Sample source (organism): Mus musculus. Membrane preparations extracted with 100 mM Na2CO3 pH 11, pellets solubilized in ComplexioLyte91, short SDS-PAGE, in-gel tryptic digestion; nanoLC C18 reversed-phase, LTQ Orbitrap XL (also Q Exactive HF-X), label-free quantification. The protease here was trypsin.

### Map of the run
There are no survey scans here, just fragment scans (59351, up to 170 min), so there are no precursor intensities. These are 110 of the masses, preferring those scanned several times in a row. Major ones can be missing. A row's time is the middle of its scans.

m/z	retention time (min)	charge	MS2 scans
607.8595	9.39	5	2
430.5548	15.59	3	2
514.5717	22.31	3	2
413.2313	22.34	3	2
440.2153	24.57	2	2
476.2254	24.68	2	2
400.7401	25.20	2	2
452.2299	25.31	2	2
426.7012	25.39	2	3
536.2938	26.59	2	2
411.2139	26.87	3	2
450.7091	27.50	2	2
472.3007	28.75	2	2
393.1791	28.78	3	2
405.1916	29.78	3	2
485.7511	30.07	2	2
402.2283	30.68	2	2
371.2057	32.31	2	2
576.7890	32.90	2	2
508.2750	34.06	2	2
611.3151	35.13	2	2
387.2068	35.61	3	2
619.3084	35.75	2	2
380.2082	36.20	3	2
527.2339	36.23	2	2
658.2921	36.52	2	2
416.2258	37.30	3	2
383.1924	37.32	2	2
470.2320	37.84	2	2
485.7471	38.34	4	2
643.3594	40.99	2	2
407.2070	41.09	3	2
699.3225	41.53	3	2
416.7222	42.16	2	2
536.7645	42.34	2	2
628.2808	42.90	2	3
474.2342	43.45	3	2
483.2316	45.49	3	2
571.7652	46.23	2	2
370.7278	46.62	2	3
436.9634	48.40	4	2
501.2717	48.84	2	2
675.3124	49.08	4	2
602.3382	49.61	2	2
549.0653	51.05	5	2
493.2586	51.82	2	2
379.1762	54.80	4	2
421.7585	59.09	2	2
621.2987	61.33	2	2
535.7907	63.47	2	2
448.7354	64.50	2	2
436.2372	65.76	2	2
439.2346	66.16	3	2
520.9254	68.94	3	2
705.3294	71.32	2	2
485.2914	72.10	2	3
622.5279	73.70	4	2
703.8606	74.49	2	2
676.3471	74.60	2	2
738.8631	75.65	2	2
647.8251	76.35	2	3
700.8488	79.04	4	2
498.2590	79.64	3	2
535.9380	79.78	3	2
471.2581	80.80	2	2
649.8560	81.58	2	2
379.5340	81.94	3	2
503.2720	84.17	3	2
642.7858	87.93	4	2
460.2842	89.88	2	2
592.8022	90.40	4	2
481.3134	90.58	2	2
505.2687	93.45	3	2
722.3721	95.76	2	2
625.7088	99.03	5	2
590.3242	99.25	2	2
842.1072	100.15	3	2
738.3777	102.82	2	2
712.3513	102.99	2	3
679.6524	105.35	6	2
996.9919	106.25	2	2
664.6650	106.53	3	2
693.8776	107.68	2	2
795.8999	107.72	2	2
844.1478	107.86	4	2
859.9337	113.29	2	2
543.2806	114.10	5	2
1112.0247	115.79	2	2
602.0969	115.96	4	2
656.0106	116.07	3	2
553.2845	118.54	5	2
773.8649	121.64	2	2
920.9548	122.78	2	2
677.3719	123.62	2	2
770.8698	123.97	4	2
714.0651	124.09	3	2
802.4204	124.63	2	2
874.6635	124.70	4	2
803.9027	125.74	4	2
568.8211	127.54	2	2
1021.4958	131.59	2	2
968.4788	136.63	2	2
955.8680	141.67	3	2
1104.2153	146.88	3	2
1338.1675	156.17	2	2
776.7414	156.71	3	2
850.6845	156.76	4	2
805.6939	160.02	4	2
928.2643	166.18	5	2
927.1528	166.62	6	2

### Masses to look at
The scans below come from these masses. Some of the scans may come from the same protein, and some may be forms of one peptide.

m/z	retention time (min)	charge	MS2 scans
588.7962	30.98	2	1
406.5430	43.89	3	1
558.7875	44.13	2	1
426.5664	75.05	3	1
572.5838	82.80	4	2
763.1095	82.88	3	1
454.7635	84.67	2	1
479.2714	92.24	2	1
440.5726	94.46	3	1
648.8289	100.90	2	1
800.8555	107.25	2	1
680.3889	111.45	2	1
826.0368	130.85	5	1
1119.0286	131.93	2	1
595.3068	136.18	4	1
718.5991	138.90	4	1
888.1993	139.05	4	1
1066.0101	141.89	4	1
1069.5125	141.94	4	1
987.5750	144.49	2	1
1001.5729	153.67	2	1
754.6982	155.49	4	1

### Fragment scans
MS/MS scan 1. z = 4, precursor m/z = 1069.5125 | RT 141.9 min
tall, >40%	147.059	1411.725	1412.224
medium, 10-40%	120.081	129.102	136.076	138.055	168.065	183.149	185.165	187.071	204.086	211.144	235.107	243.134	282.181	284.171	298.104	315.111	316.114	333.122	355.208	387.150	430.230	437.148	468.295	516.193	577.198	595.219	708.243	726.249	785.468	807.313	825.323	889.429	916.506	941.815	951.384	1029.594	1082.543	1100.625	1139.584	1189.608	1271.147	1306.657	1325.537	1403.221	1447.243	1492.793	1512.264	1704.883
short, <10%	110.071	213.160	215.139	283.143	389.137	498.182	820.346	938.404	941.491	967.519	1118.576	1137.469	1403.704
Peak annotations: immonium H = 110.071, immonium F = 120.081, y1-H2O = 129.102, immonium Y = 136.076, PI-CO internal = 183.149, VI-CO internal = 185.165, EG internal = 187.071, PI internal = 211.144, VI internal = 213.160, TL internal = 215.139, a2 = 235.107, IE internal = 243.134, API internal = 282.181, y2 = 284.171, EGE-H2O internal = 298.104, C(+71.04)GT-H2O internal = 315.111, EGE internal = 316.114, C(+71.04)GT internal = 333.122, y3 = 355.208, GEEA internal = 387.150, b3 = 437.148, y4 = 468.295, b5-H2O = 577.198, b5 = 595.219, b6-H2O = 708.243, b6 = 726.249, y7 = 785.468, b7-H2O = 807.313, b7 = 825.323, y8 = 916.506, b8 = 938.404, y26^3+ = 941.491, y18^2+ = 967.519, y9 = 1029.594, y20^2+ = 1082.543, y10 = 1100.625, y22^2+ = 1189.608, y23^2+ = 1271.147, y24^2+ = 1306.657, y26-NH3^2+ = 1403.221, y26^2+ = 1411.725, y26^2+ isotope = 1412.224, y27^2+ = 1447.243, y14 = 1492.793, y16 = 1704.883
Top candidate: DFC(+71.04)GTMVIEGEEAPIAYTLDDTKPDGTYAAIMGFILAHK - moderate

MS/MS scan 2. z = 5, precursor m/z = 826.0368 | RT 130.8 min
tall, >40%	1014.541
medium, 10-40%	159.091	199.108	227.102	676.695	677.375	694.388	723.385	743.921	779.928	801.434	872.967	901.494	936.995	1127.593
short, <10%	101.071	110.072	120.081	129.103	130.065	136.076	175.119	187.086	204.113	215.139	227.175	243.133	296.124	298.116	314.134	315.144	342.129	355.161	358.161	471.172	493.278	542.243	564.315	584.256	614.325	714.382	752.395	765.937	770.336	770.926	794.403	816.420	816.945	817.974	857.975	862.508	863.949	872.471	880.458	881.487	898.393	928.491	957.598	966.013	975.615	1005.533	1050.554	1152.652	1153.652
Peak annotations: immonium Q = 101.071, immonium H = 110.072, immonium F = 120.081, immonium W = 159.091, y1 = 175.119, PE-CO internal = 199.108, a2 = 215.139, PE internal = 227.102, IL internal = 227.175, b2 = 243.133, PES-H2O internal = 296.124, PES internal = 314.134, WQ internal = 315.144, PED internal = 342.129, QPE internal = 355.161, DEI internal = 358.161, PEDE internal = 471.172, b4 = 493.278, PESLD internal = 542.243, b5 = 564.315, PEDEI internal = 584.256, y18^3+ = 676.695, y12^2+ = 694.388, b13-H2O^2+ = 714.382, b13^2+ = 723.385, y13^2+ = 743.921, y6 = 752.395, PEDEIW internal = 770.336, b14-H2O^2+ = 770.926, b14^2+ = 779.928, y14^2+ = 801.434, y15^2+ = 857.975, b8 = 862.508, b15^2+ = 872.967, y16^2+ = 901.494, b16-NH3^2+ = 928.491, b16^2+ = 936.995, y17^2+ = 966.013, y18-H2O^2+ = 1005.533, y18^2+ = 1014.541, y20^2+ = 1127.593
Top candidate: EILHAIGKIPEDEIWQPEPESLDVPARPITSTFLER - very strong

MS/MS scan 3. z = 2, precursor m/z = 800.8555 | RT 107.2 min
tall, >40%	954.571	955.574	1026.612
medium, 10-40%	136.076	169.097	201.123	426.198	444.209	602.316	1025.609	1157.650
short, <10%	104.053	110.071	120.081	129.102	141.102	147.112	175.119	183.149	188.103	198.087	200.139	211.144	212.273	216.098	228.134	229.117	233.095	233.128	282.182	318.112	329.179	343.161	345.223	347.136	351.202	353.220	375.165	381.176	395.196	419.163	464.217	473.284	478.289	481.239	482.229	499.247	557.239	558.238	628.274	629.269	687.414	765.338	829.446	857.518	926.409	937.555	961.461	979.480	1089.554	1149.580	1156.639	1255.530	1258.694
Peak annotations: immonium M = 104.053, y1-H2O = 129.102, immonium Y = 136.076, a2 = 141.102, y1 = 147.112, b2 = 169.097, b3 = 282.182, b4 = 353.220, y3 = 395.196, y12^2+ = 765.338, y7-CH4SO = 926.409, y10-CH4SO = 1255.530
Top candidate: APLAEEWDYMTM(+15.99)K - strong; APLAEEWDYM(+15.99)TMK - very weak
These differ only in where the modification sits.

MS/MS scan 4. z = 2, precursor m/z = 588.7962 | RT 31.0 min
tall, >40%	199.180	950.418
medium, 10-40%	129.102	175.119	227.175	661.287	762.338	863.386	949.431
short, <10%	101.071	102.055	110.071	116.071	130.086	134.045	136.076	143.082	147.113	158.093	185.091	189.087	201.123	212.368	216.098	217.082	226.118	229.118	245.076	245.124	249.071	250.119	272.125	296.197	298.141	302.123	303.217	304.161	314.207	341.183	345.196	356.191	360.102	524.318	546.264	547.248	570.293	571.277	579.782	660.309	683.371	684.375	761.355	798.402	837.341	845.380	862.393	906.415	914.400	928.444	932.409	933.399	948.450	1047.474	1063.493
Peak annotations: immonium Q = 101.071, immonium E = 102.055, y1-NH3 = 158.093, y1 = 175.119, ST internal = 189.087, a2 = 199.180, IS internal = 201.123, TN(+0.98) internal = 217.082, b2 = 227.175, b3-H2O = 296.197, y2 = 304.161, b3 = 314.207, y5 = 546.264, y6 = 661.287, y7 = 762.338, y8-H2O = 845.380, y8 = 863.386, y9-H2O = 932.409, y9-NH3 = 933.399, y9 = 950.418, y10 = 1063.493
Top candidate: IISTTN(+0.98)GGQER - moderate; IISTTNGGQ(+0.98)ER - very weak
These differ only in where the modification sits.

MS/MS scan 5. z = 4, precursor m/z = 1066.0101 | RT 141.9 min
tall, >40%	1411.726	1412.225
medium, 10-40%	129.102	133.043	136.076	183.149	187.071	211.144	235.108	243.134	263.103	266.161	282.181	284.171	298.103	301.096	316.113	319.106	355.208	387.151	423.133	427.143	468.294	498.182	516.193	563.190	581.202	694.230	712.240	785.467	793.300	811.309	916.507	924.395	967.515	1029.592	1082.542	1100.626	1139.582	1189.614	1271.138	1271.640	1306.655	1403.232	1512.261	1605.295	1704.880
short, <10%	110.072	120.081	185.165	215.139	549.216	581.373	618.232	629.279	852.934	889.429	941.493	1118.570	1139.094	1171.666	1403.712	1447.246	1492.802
Peak annotations: immonium H = 110.072, immonium F = 120.081, y1-H2O = 129.102, immonium C(cam) = 133.043, immonium Y = 136.076, PI-CO internal = 183.149, EG internal = 187.071, PI internal = 211.144, TL internal = 215.139, a2 = 235.108, IE internal = 243.134, b2 = 263.103, y2-H2O = 266.161, API internal = 282.181, y2 = 284.171, EGE-H2O internal = 298.103, C(+57.02)GT-H2O internal = 301.096, EGE internal = 316.113, C(+57.02)GT internal = 319.106, y3 = 355.208, GEEA internal = 387.151, b3 = 423.133, y4 = 468.294, b5-H2O = 563.190, b5 = 581.202, y5 = 581.373, b6-H2O = 694.230, b6 = 712.240, y7 = 785.467, b7-H2O = 793.300, b7 = 811.309, y8 = 916.507, b8 = 924.395, y26^3+ = 941.493, y18^2+ = 967.515, y9 = 1029.592, y20^2+ = 1082.542, y10 = 1100.626, y21^2+ = 1139.094, y11 = 1171.666, y22^2+ = 1189.614, y23^2+ = 1271.138, y23^2+ isotope = 1271.640, y24^2+ = 1306.655, y26^2+ = 1411.726, y26^2+ isotope = 1412.225, y27^2+ = 1447.246, y14 = 1492.802, y16 = 1704.880
Top candidate: DFC(+57.02)GTMVIEGEEAPIAYTLDDTKPDGTYAAIMGFILAHK - very strong

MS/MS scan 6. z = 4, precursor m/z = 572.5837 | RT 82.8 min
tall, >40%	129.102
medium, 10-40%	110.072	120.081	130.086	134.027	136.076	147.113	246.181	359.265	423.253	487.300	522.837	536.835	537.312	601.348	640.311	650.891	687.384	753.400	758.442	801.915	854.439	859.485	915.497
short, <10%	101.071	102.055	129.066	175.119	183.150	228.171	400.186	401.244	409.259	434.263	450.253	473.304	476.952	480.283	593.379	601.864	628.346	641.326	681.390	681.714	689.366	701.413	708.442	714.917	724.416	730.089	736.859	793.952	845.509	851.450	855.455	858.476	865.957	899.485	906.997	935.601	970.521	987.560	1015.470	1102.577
Peak annotations: immonium Q = 101.071, immonium E = 102.055, immonium H = 110.072, y1-H2O = 129.102, y1-NH3 = 130.086, y1 = 147.113, b2 = 228.171, y2 = 246.181, y3 = 359.265, GENV internal = 400.186, b11^3+ = 434.263, b12^3+ = 476.952, b9^2+ = 536.835, b10^2+ = 593.379, b11^2+ = 650.891, b18^3+ = 681.390, y18^3+ = 687.384, y6 = 701.413, b12^2+ = 714.917, y19^3+ = 730.089, y7 = 758.442, b14^2+ = 793.952, b15^2+ = 858.476, y8 = 859.485, b16-NH3^2+ = 906.997, b16^2+ = 915.497, b8 = 935.601, y9-NH3 = 970.521, y9 = 987.560, y10 = 1102.577
Top candidate: VKLERPVIHIDQTGENVIVK - very strong

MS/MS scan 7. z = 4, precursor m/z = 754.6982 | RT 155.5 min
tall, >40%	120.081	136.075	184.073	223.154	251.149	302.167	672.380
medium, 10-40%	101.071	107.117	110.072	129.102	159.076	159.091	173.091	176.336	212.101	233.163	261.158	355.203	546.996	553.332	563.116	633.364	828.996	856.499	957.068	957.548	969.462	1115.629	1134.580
Peak annotations: immonium H = 110.072, immonium F = 120.081, y1-H2O = 129.102, SA internal = 159.076, AT internal = 173.091, a2 = 223.154, LF-CO internal = 233.163, b2 = 251.149, LF internal = 261.158, y3 = 355.203, y6 = 672.380, y16^2+ = 828.996, y8 = 856.499, y9 = 957.548, y11 = 1115.629
Top candidate: HLPSVPGLLKLFGLTTILSATALGFLAHK - strong

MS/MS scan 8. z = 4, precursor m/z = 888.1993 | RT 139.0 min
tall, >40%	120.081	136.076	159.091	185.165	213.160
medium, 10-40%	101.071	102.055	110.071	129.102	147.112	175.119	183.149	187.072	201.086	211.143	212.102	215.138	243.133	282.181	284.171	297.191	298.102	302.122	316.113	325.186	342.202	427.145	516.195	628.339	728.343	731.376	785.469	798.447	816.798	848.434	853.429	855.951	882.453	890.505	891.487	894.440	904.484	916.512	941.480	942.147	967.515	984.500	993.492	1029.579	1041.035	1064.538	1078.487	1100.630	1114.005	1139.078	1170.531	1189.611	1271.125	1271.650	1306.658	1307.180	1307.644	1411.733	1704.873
Relative to scan 5, this peptide measures about 711.24 Da lighter. Shared peaks include scan 5's y16, y18^2+, y21^2+, y22^2+, y23^2+, y24^2+, y26^2+ and y26^3+.
Peak annotations: immonium E = 102.055, immonium H = 110.071, immonium F = 120.081, y1-H2O = 129.102, immonium Y = 136.076, y1 = 147.112, PI-CO internal = 183.149, a2 = 185.165, EG internal = 187.072, EA internal = 201.086, PI internal = 211.143, b2 = 213.160, TL internal = 215.138, IE internal = 243.133, API internal = 282.181, y2 = 284.171, EGE-H2O internal = 298.102, EGE internal = 316.113, b3 = 342.202, b7 = 728.343, y7 = 785.469, y8 = 916.512, y26^3+ = 941.480, y18^2+ = 967.515, y9 = 1029.579, y10 = 1100.630, y21^2+ = 1139.078, y22^2+ = 1189.611, y23^2+ = 1271.125, y24^2+ = 1306.658, y26^2+ = 1411.733, y16 = 1704.873
Top candidate: VIEGEEAPIAYTLDDTKPDGTYAAIMGFILAHK - strong

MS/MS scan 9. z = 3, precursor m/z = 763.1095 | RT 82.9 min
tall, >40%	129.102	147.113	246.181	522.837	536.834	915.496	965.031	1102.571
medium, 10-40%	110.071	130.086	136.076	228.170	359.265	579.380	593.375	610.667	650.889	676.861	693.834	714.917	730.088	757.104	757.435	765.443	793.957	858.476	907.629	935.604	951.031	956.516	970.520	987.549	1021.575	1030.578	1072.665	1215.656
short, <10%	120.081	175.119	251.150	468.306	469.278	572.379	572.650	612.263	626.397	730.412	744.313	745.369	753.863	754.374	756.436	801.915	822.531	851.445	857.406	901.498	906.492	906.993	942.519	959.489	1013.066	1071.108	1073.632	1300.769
The same neutral mass as scan 6, in a different charge state and at about the same time. Recurring here: that scan's b15^2+, b16^2+, y1, y2, y3, y9, y10 and y19^3+.
Peak annotations: immonium H = 110.071, y1-H2O = 129.102, y1-NH3 = 130.086, y1 = 147.113, b2 = 228.170, y2 = 246.181, IH internal = 251.150, y3 = 359.265, b8^2+ = 468.306, b9^2+ = 536.834, y5 = 572.379, b10^2+ = 593.375, b5 = 626.397, b11^2+ = 650.889, y12^2+ = 676.861, b12^2+ = 714.917, y19^3+ = 730.088, b13-H2O^2+ = 756.436, parent-H2O^3+ = 757.104, parent-NH3^3+ = 757.435, b13^2+ = 765.443, b14^2+ = 793.957, b15^2+ = 858.476, b16-H2O^2+ = 906.492, b16-NH3^2+ = 906.993, b16^2+ = 915.496, b8 = 935.604, b17-NH3^2+ = 956.516, b17^2+ = 965.031, y9-NH3 = 970.520, y9 = 987.549, b18-NH3^2+ = 1013.066, b18^2+ = 1021.575, y18^2+ = 1030.578, b19^2+ = 1071.108, b9 = 1072.665, y10 = 1102.571, y11 = 1215.656, b11 = 1300.769
Top candidate: VKLERPVIHIDQTGENVIVK - very strong

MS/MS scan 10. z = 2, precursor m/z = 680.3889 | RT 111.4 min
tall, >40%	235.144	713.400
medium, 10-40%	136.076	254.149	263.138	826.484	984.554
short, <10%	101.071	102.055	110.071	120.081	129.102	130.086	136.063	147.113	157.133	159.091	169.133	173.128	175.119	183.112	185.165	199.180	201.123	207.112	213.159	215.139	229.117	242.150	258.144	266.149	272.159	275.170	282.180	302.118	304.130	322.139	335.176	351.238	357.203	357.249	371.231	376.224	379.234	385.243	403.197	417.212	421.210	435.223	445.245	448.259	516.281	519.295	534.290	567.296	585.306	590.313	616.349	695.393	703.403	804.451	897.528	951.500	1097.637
Peak annotations: y1-H2O = 129.102, y1-NH3 = 130.086, immonium Y = 136.076, y1 = 147.113, IS-CO internal = 173.128, IS-H2O internal = 183.112, VI-CO internal = 185.165, IS internal = 201.123, VI internal = 213.159, a2 = 235.144, ALG internal = 242.150, ISA-H2O internal = 254.149, b2 = 263.138, PPA internal = 266.149, ISA internal = 272.159, AIP internal = 282.180, y3 = 335.176, y7^2+ = 357.203, VISA internal = 371.231, b3 = 376.224, AIPP internal = 379.234, ISAI internal = 385.243, b4-H2O = 445.245, y4 = 448.259, b5-H2O = 516.281, y5 = 519.295, b5 = 534.290, PPALGM internal = 567.296, y6 = 616.349, y7 = 713.400, y8 = 826.484, y9 = 897.528, y10 = 984.554, y11 = 1097.637
Top candidate: YVISAIPPALGMK - very strong

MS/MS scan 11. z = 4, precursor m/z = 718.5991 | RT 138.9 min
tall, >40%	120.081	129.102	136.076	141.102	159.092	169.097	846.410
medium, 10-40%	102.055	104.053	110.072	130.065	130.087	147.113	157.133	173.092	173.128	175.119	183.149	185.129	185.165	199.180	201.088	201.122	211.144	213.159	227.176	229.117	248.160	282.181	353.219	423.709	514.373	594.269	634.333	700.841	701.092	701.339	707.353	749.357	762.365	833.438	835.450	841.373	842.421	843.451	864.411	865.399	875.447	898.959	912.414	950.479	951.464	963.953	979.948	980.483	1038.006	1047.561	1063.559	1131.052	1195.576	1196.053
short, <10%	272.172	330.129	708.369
Compared with scan 3, the neutral mass is about 1270.67 Da heavier. The peaks in common include scan 3's b2, b3, b4 and y1.
Peak annotations: immonium E = 102.055, immonium M = 104.053, y1-H2O = 129.102, y1-NH3 = 130.087, immonium Y = 136.076, a2 = 141.102, y1 = 147.113, LA-CO internal = 157.133, immonium W = 159.092, b2 = 169.097, AE-CO internal = 173.092, PL-CO internal = 183.149, LA internal = 185.129, LL-CO internal = 199.180, AE internal = 201.088, LD-CO internal = 201.122, PL internal = 211.144, LL internal = 227.176, LD internal = 229.117, y2 = 248.160, b3 = 282.181, AEE internal = 330.129, b4 = 353.219, y4 = 594.269, y22^4+ = 700.841, y22^4+ isotope = 701.092, y22^4+ 2nd isotope = 701.339, y5 = 707.353, y13^2+ = 833.438, y6 = 835.450, y14^2+ = 898.959, b8 = 912.414, y7 = 950.479, y15^2+ = 980.483, y16^2+ = 1038.006, y8 = 1063.559, y17^2+ = 1131.052, y18^2+ = 1195.576
Top candidate: APLAEEWDYMTMKELLDKIC(+57.02)WTK - very strong

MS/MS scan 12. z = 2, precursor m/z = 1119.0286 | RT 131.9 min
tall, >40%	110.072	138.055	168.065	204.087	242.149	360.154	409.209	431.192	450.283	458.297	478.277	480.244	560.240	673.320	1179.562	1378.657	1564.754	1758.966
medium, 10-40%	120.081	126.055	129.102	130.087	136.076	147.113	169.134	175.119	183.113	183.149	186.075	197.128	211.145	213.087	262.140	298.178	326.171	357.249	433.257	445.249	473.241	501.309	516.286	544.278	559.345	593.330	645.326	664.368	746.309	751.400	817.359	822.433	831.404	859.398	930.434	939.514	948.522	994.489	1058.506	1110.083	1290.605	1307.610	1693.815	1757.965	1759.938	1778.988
Peak annotations: immonium F = 120.081, y1-H2O = 129.102, y1-NH3 = 130.087, y1 = 147.113, a2 = 183.149, b2 = 211.145, y2 = 262.140, a3 = 298.178, b3 = 326.171, PDF internal = 360.154, y3 = 409.209, PDFA internal = 431.192, a4 = 445.249, b4 = 473.241, y4 = 480.244, a5 = 516.286, b5 = 544.278, PDFAE internal = 560.240, y5 = 593.330, a6 = 645.326, y6 = 664.368, b6 = 673.320, y7 = 751.400, y8 = 822.433, a7 = 831.404, b7 = 859.398, b8 = 930.434, y10 = 994.489, b9 = 1058.506, y12 = 1179.562, y13-NH3 = 1290.605, y13 = 1307.610, y14 = 1378.657, y15 = 1564.754
Top candidate: LPDFAEWAQGQGDASAIAFDK - very strong
Further peaks fit a co-eluting peptide: GIAVHPELFSIDNGLLTPTLK (2+, m/z 1118.12): b3 = 242.149, y4 = 458.297, b5 = 478.277, y5 = 559.345, y16 = 1757.965

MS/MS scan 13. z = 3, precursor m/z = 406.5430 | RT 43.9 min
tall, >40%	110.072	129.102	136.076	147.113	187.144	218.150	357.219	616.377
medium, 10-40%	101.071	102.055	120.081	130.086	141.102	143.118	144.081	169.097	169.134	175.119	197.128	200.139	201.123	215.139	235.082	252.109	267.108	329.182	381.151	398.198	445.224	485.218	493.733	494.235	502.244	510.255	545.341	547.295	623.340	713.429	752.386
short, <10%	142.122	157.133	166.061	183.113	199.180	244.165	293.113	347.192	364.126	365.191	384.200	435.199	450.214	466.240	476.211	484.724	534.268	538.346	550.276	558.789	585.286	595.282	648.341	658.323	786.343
Peak annotations: immonium E = 102.055, immonium H = 110.072, y1-H2O = 129.102, y1-NH3 = 130.086, immonium Y = 136.076, y1 = 147.113, a2 = 187.144, b2-H2O = 197.128, y2-H2O = 200.139, y2-NH3 = 201.123, b2 = 215.139, y2 = 218.150, NH internal = 252.109, HE internal = 267.108, YE internal = 293.113, b3 = 329.182, y3 = 347.192, LNH internal = 365.191, NHE internal = 381.151, y7^2+ = 445.224, b4 = 466.240, y8-NH3^2+ = 493.733, LNHE internal = 494.235, y8^2+ = 502.244, y4 = 510.255, y9-NH3^2+ = 550.276, y9^2+ = 558.789, b5 = 595.282, y5 = 623.340, y6 = 752.386
Top candidate: TLNHEIYEAK - very strong

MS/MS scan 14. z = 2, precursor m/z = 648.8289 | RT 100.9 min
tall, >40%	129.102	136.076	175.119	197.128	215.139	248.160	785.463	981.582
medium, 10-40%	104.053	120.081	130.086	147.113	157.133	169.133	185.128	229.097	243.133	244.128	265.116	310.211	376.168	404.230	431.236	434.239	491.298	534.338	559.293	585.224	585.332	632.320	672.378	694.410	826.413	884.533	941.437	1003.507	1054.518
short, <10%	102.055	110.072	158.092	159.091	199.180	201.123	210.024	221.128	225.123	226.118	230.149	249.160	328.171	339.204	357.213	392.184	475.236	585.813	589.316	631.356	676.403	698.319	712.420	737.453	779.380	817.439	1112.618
Peak annotations: a1 = 102.055, y1-H2O = 129.102, y1-NH3 = 130.086, y1 = 147.113, immonium W = 159.091, a2 = 215.139, b2-H2O = 225.123, y2-H2O = 230.149, b2 = 243.133, y2 = 248.160, LDK internal = 357.213, y3 = 434.239, b6-H2O = 694.410, y5 = 698.319, b6 = 712.420, y6 = 826.413, y7 = 941.437, y8 = 1054.518
Top candidate: ELLDKIC(+47.98)WTK - strong

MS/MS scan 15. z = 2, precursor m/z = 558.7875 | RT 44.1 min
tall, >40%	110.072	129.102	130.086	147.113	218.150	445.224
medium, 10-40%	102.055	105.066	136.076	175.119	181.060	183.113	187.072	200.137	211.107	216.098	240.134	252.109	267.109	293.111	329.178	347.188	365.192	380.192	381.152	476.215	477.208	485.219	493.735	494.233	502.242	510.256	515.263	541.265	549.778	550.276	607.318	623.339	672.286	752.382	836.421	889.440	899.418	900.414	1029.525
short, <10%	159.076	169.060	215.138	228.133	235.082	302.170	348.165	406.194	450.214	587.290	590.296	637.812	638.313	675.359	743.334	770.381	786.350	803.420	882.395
Relative to scan 13, this peptide measures about 101.05 Da lighter. Shared peaks include scan 13's y1, y2, y3, y4, y5, y6, y7^2+ and y8^2+. Moved by the same mass: that scan's b3 to 228.133 (b2 here), b4 to 365.192 (b3 here), b5 to 494.233 (b4 here).
Peak annotations: immonium E = 102.055, immonium H = 110.072, y1-H2O = 129.102, y1-NH3 = 130.086, immonium Y = 136.076, y1 = 147.113, a2 = 200.137, b2-NH3 = 211.107, y2 = 218.150, b2 = 228.133, NH internal = 252.109, HE internal = 267.109, YE internal = 293.111, y3-H2O = 329.178, y3 = 347.188, b3-NH3 = 348.165, b3 = 365.192, HEI internal = 380.192, NHE internal = 381.152, EIY internal = 406.194, y7^2+ = 445.224, b7^2+ = 450.214, b4-NH3 = 477.208, y8-NH3^2+ = 493.735, b4 = 494.233, y8^2+ = 502.242, y4 = 510.256, parent-H2O^2+ = 549.778, parent-NH3^2+ = 550.276, b5-NH3 = 590.296, b5 = 607.318, y5 = 623.339, y6 = 752.382, b6 = 770.381, b7-NH3 = 882.395, y7 = 889.440, b7 = 899.418, b7 isotope = 900.414
Top candidate: LNHEIYEAK - very strong

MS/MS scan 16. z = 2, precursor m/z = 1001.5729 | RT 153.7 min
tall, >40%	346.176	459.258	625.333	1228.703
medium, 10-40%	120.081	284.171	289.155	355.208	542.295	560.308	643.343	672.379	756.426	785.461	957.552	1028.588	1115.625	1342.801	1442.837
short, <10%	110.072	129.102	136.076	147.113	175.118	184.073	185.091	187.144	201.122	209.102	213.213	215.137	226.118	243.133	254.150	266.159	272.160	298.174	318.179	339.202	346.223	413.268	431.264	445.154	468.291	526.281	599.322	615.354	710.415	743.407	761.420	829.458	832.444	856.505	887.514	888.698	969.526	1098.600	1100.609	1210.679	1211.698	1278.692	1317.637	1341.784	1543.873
Compared with scan 7, the neutral mass is about 1013.63 Da lighter. Recurring here: that scan's y3, y6, y8, y9 and y11.
Peak annotations: immonium H = 110.072, immonium F = 120.081, y1-H2O = 129.102, y1 = 147.113, LT-CO internal = 187.144, LS internal = 201.122, AH internal = 209.102, LT internal = 215.137, GLT-H2O internal = 254.150, y2-H2O = 266.159, GLT internal = 272.160, y2 = 284.171, b2 = 289.155, a3 = 318.179, b3 = 346.176, y3 = 355.208, a4 = 431.264, b4 = 459.258, y4 = 468.291, b5-H2O = 542.295, b5 = 560.308, y5 = 615.354, b6-H2O = 643.343, y6 = 672.379, b7-H2O = 756.426, y7 = 785.461, y8 = 856.505, b8 = 887.514, y9 = 957.552, y10 = 1028.588, y11-NH3 = 1098.600, y11 = 1115.625, y12-H2O = 1210.679, y12 = 1228.703, y13 = 1341.784, y14 = 1442.837, y15 = 1543.873
Top candidate: (+27.99)-LFGLTTILSATALGFLAHK - strong

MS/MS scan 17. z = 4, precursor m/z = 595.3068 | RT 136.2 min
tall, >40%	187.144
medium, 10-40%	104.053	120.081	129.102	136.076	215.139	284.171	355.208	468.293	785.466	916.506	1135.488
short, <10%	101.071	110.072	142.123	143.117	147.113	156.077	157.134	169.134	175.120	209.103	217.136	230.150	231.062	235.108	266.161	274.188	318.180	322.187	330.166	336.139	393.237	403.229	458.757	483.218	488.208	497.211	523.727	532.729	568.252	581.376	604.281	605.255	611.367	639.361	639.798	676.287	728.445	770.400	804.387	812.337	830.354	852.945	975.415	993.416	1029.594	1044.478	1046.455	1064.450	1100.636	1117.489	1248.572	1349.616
Against scan 8, the neutral mass is about 1171.57 Da lighter. The peaks in common include scan 8's y1, y2, y7, y8, y9 and y10.
Peak annotations: immonium M = 104.053, immonium H = 110.072, immonium F = 120.081, y1-H2O = 129.102, immonium Y = 136.076, y1 = 147.113, a2 = 187.144, AH internal = 209.103, b2 = 215.139, TK internal = 230.150, DD internal = 231.062, YA internal = 235.108, y2-H2O = 266.161, y2 = 284.171, GFI internal = 318.180, LAH internal = 322.187, b3 = 330.166, MGF internal = 336.139, y3 = 355.208, y7^2+ = 393.237, y8^2+ = 458.757, y4 = 468.293, y5 = 581.376, b11^2+ = 604.281, PDGTYA internal = 605.255, b12^2+ = 639.798, y6 = 728.445, y7 = 785.466, y16^2+ = 852.945, y8 = 916.506, y9 = 1029.594, b10 = 1044.478, y10 = 1100.636, b13 = 1349.616
Top candidate: TLDDTKPDGTYAAIMGFILAHK - very strong

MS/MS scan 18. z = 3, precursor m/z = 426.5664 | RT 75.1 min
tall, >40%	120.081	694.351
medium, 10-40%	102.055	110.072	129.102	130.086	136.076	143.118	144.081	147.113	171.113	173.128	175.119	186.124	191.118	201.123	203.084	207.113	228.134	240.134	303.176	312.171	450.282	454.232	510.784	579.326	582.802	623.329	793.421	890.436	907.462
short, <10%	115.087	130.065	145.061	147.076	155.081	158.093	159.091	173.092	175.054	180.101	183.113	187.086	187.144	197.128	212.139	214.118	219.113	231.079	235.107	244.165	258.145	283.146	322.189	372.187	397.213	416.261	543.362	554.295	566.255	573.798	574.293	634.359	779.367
Peak annotations: immonium E = 102.055, immonium F = 120.081, y1-H2O = 129.102, y1-NH3 = 130.086, a2 = 143.118, GS internal = 145.061, y1 = 147.113, b2 = 171.113, SL-CO internal = 173.128, SL-H2O internal = 183.113, NV-CO internal = 186.124, SL internal = 201.123, NV internal = 214.118, LN internal = 228.134, b3-H2O = 240.134, b3 = 258.145, GSLN internal = 372.187, y6^2+ = 397.213, y3 = 450.282, y7^2+ = 454.232, y9^2+ = 554.295, y10-H2O^2+ = 573.798, y10-NH3^2+ = 574.293, y4 = 579.326, y10^2+ = 582.802, y5 = 694.351, y6 = 793.421, y7-NH3 = 890.436, y7 = 907.462
Top candidate: IGSLNVDEFRK - very strong

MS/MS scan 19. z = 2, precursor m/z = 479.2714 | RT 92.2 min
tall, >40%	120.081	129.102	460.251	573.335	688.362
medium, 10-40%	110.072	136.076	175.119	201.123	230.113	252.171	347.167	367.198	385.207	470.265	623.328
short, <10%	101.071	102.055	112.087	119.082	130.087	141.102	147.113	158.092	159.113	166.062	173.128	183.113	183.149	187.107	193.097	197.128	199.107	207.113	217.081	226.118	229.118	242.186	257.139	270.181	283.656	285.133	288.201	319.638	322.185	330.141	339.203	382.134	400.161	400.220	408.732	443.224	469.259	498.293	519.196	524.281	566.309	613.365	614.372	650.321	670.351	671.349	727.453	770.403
Peak annotations: immonium R-NH3 = 112.087, y1-NH3 = 158.092, y1 = 175.119, DI-CO internal = 201.123, DI internal = 229.118, a2 = 242.186, b2-H2O = 252.171, b2 = 270.181, y3-NH3 = 330.141, y3 = 347.167, b3-H2O = 367.198, b3 = 385.207, y7-NH3^2+ = 400.220, y7^2+ = 408.732, y4-NH3 = 443.224, y4 = 460.251, parent-H2O^2+ = 470.265, b4 = 498.293, y5 = 573.335, y6-H2O = 670.351, y6 = 688.362
Top candidate: (+27.99)-IKDILGDR - strong

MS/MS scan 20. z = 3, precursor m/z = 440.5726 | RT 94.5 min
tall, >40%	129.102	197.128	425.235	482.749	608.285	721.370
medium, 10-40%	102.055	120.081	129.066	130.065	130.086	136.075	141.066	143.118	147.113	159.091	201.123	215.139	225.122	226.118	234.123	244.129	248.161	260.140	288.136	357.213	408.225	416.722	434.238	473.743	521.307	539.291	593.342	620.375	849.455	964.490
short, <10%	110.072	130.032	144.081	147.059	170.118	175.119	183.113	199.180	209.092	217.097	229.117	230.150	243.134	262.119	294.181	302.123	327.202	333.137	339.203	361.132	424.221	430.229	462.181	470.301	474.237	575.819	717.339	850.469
Relative to scan 14, the neutral mass is about 23.05 Da heavier. Recurring here: scan 14's b2, y1, y2 and y3. Shifted by that mass: that scan's y5 to 721.370, y7 to 964.490.
Peak annotations: a1 = 102.055, y1-H2O = 129.102, y1-NH3 = 130.086, y1 = 147.113, immonium W = 159.091, LD-CO internal = 201.123, a2 = 215.139, b2-H2O = 225.122, LD internal = 229.117, y2-H2O = 230.150, b2 = 243.134, DK internal = 244.129, y2 = 248.161, IC(+71.04)-CO internal = 260.140, IC(+71.04) internal = 288.136, C(+71.04)W-CO internal = 333.137, LDK internal = 357.213, C(+71.04)W internal = 361.132, y6-NH3^2+ = 416.722, y6^2+ = 425.235, y3 = 434.238, C(+71.04)WT internal = 462.181, y7-H2O^2+ = 473.743, y7-NH3^2+ = 474.237, y7^2+ = 482.749, y8^2+ = 539.291, y4 = 608.285, y5 = 721.370, y7 = 964.490
Top candidate: ELLDKIC(+71.04)WTK - moderate

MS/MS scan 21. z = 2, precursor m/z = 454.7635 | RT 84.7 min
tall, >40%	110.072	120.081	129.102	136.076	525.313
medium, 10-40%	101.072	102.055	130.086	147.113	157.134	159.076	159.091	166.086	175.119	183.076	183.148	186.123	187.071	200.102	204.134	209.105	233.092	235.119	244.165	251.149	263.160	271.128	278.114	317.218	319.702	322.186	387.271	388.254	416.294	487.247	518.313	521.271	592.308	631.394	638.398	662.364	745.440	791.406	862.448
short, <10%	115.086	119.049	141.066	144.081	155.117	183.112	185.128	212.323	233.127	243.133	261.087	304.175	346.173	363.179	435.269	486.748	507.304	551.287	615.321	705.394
Peak annotations: immonium E = 102.055, immonium H = 110.072, y1-H2O = 129.102, y1-NH3 = 130.086, y1 = 147.113, y2-H2O = 186.123, y2 = 204.134, a2 = 243.133, y5^2+ = 263.160, b2 = 271.128, y3 = 317.218, y6^2+ = 319.702, LHA internal = 322.186, y4 = 388.254, ILHA internal = 435.269, b4 = 521.271, y5 = 525.313, b5 = 592.308, y6 = 638.398, b6 = 705.394
Top candidate: (+27.99)-EILHAIGK - strong

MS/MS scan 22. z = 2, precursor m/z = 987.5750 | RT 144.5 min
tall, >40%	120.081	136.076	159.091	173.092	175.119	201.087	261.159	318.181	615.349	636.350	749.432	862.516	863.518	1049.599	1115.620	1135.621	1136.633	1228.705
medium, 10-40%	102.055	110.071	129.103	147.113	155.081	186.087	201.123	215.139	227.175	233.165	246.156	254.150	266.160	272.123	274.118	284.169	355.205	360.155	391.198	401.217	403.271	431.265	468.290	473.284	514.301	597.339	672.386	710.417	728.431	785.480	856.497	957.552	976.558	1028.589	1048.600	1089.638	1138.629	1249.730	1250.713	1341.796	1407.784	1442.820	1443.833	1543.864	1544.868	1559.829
Against scan 16, the neutral mass is about 28.00 Da lighter. The peaks in common include that scan's y8, y9, y10, y11, y12, y13, y14 and y15. Moved by the same mass: scan 16's b2 to 261.159, b3 to 318.181, b4 to 431.265.
Peak annotations: immonium H = 110.071, immonium F = 120.081, y1-H2O = 129.103, y1 = 147.113, a2 = 233.165, b2 = 261.159, y2-H2O = 266.160, y2 = 284.169, b3 = 318.181, y3 = 355.205, a4 = 403.271, b4 = 431.265, y4 = 468.290, b5-H2O = 514.301, y5 = 615.349, y6 = 672.386, b7-H2O = 728.431, y7 = 785.480, y8 = 856.497, y9 = 957.552, y10 = 1028.589, y11 = 1115.620, y12 = 1228.705, y13 = 1341.796, y14 = 1442.820, y14 isotope = 1443.833, y15 = 1543.864, y15 isotope = 1544.868
Top candidate: LFGLTTILSATALGFLAHK - very strong
Further peaks fit a co-eluting peptide: AEADTFMFGGHDTTASALSWILYNLAR (3+, m/z 986.81): y1 = 175.119, b2 = 201.087, y2 = 246.156, b3 = 272.123, y4 = 473.284, y5 = 636.350, y6 = 749.432, y7 = 862.516, y8 = 1048.600, y9 = 1135.621

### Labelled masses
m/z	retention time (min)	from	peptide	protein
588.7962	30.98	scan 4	IISTTN(+0.98)GGQER (site uncertain)	Maob
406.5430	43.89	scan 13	TLNHEIYEAK	Maob
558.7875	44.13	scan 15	LNHEIYEAK	Maob
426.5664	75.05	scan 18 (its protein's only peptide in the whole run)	IGSLNVDEFRK	Tmem54 (rests on one peptide)
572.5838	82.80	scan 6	VKLERPVIHIDQTGENVIVK	Maob
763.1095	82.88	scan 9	VKLERPVIHIDQTGENVIVK	Maob
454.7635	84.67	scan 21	(+27.99)-EILHAIGK	Maob
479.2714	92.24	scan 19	(+27.99)-IKDILGDR	Maob
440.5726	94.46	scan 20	ELLDKIC(+71.04)WTK (uncertain)	Maob, if the peptide is right
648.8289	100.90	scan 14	ELLDKIC(+47.98)WTK	Maob
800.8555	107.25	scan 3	APLAEEWDYMTM(+15.99)K (site uncertain)	Maob
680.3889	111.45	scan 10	YVISAIPPALGMK	Maob
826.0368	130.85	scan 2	EILHAIGKIPEDEIWQPEPESLDVPARPITSTFLER	Maob
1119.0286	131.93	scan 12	LPDFAEWAQGQGDASAIAFDK	H2-DMa
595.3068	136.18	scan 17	TLDDTKPDGTYAAIMGFILAHK	Maob
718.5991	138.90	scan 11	APLAEEWDYMTMKELLDKIC(+57.02)WTK	Maob
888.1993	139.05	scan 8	VIEGEEAPIAYTLDDTKPDGTYAAIMGFILAHK	Maob
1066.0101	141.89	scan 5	DFC(+57.02)GTMVIEGEEAPIAYTLDDTKPDGTYAAIMGFILAHK	Maob
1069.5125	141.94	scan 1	DFC(+71.04)GTMVIEGEEAPIAYTLDDTKPDGTYAAIMGFILAHK (uncertain)	Maob, if the peptide is right
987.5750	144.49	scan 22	LFGLTTILSATALGFLAHK	Maob
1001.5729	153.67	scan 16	(+27.99)-LFGLTTILSATALGFLAHK	Maob
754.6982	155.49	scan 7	HLPSVPGLLKLFGLTTILSATALGFLAHK	Maob

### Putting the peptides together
- Scans 2, 3, 4, 5, 6, 7, 8, 9, 10, 11, 13, 14, 15, 16, 17, 19, 21 and 22: 16 peptides of Amine oxidase [flavin-containing] B (Maob, Q8BW75). These scans cover residues 137-159, 198-208, 221-271, 310-348 and 449-513 of its 520 residues. Scans 1 and 20 may belong here too.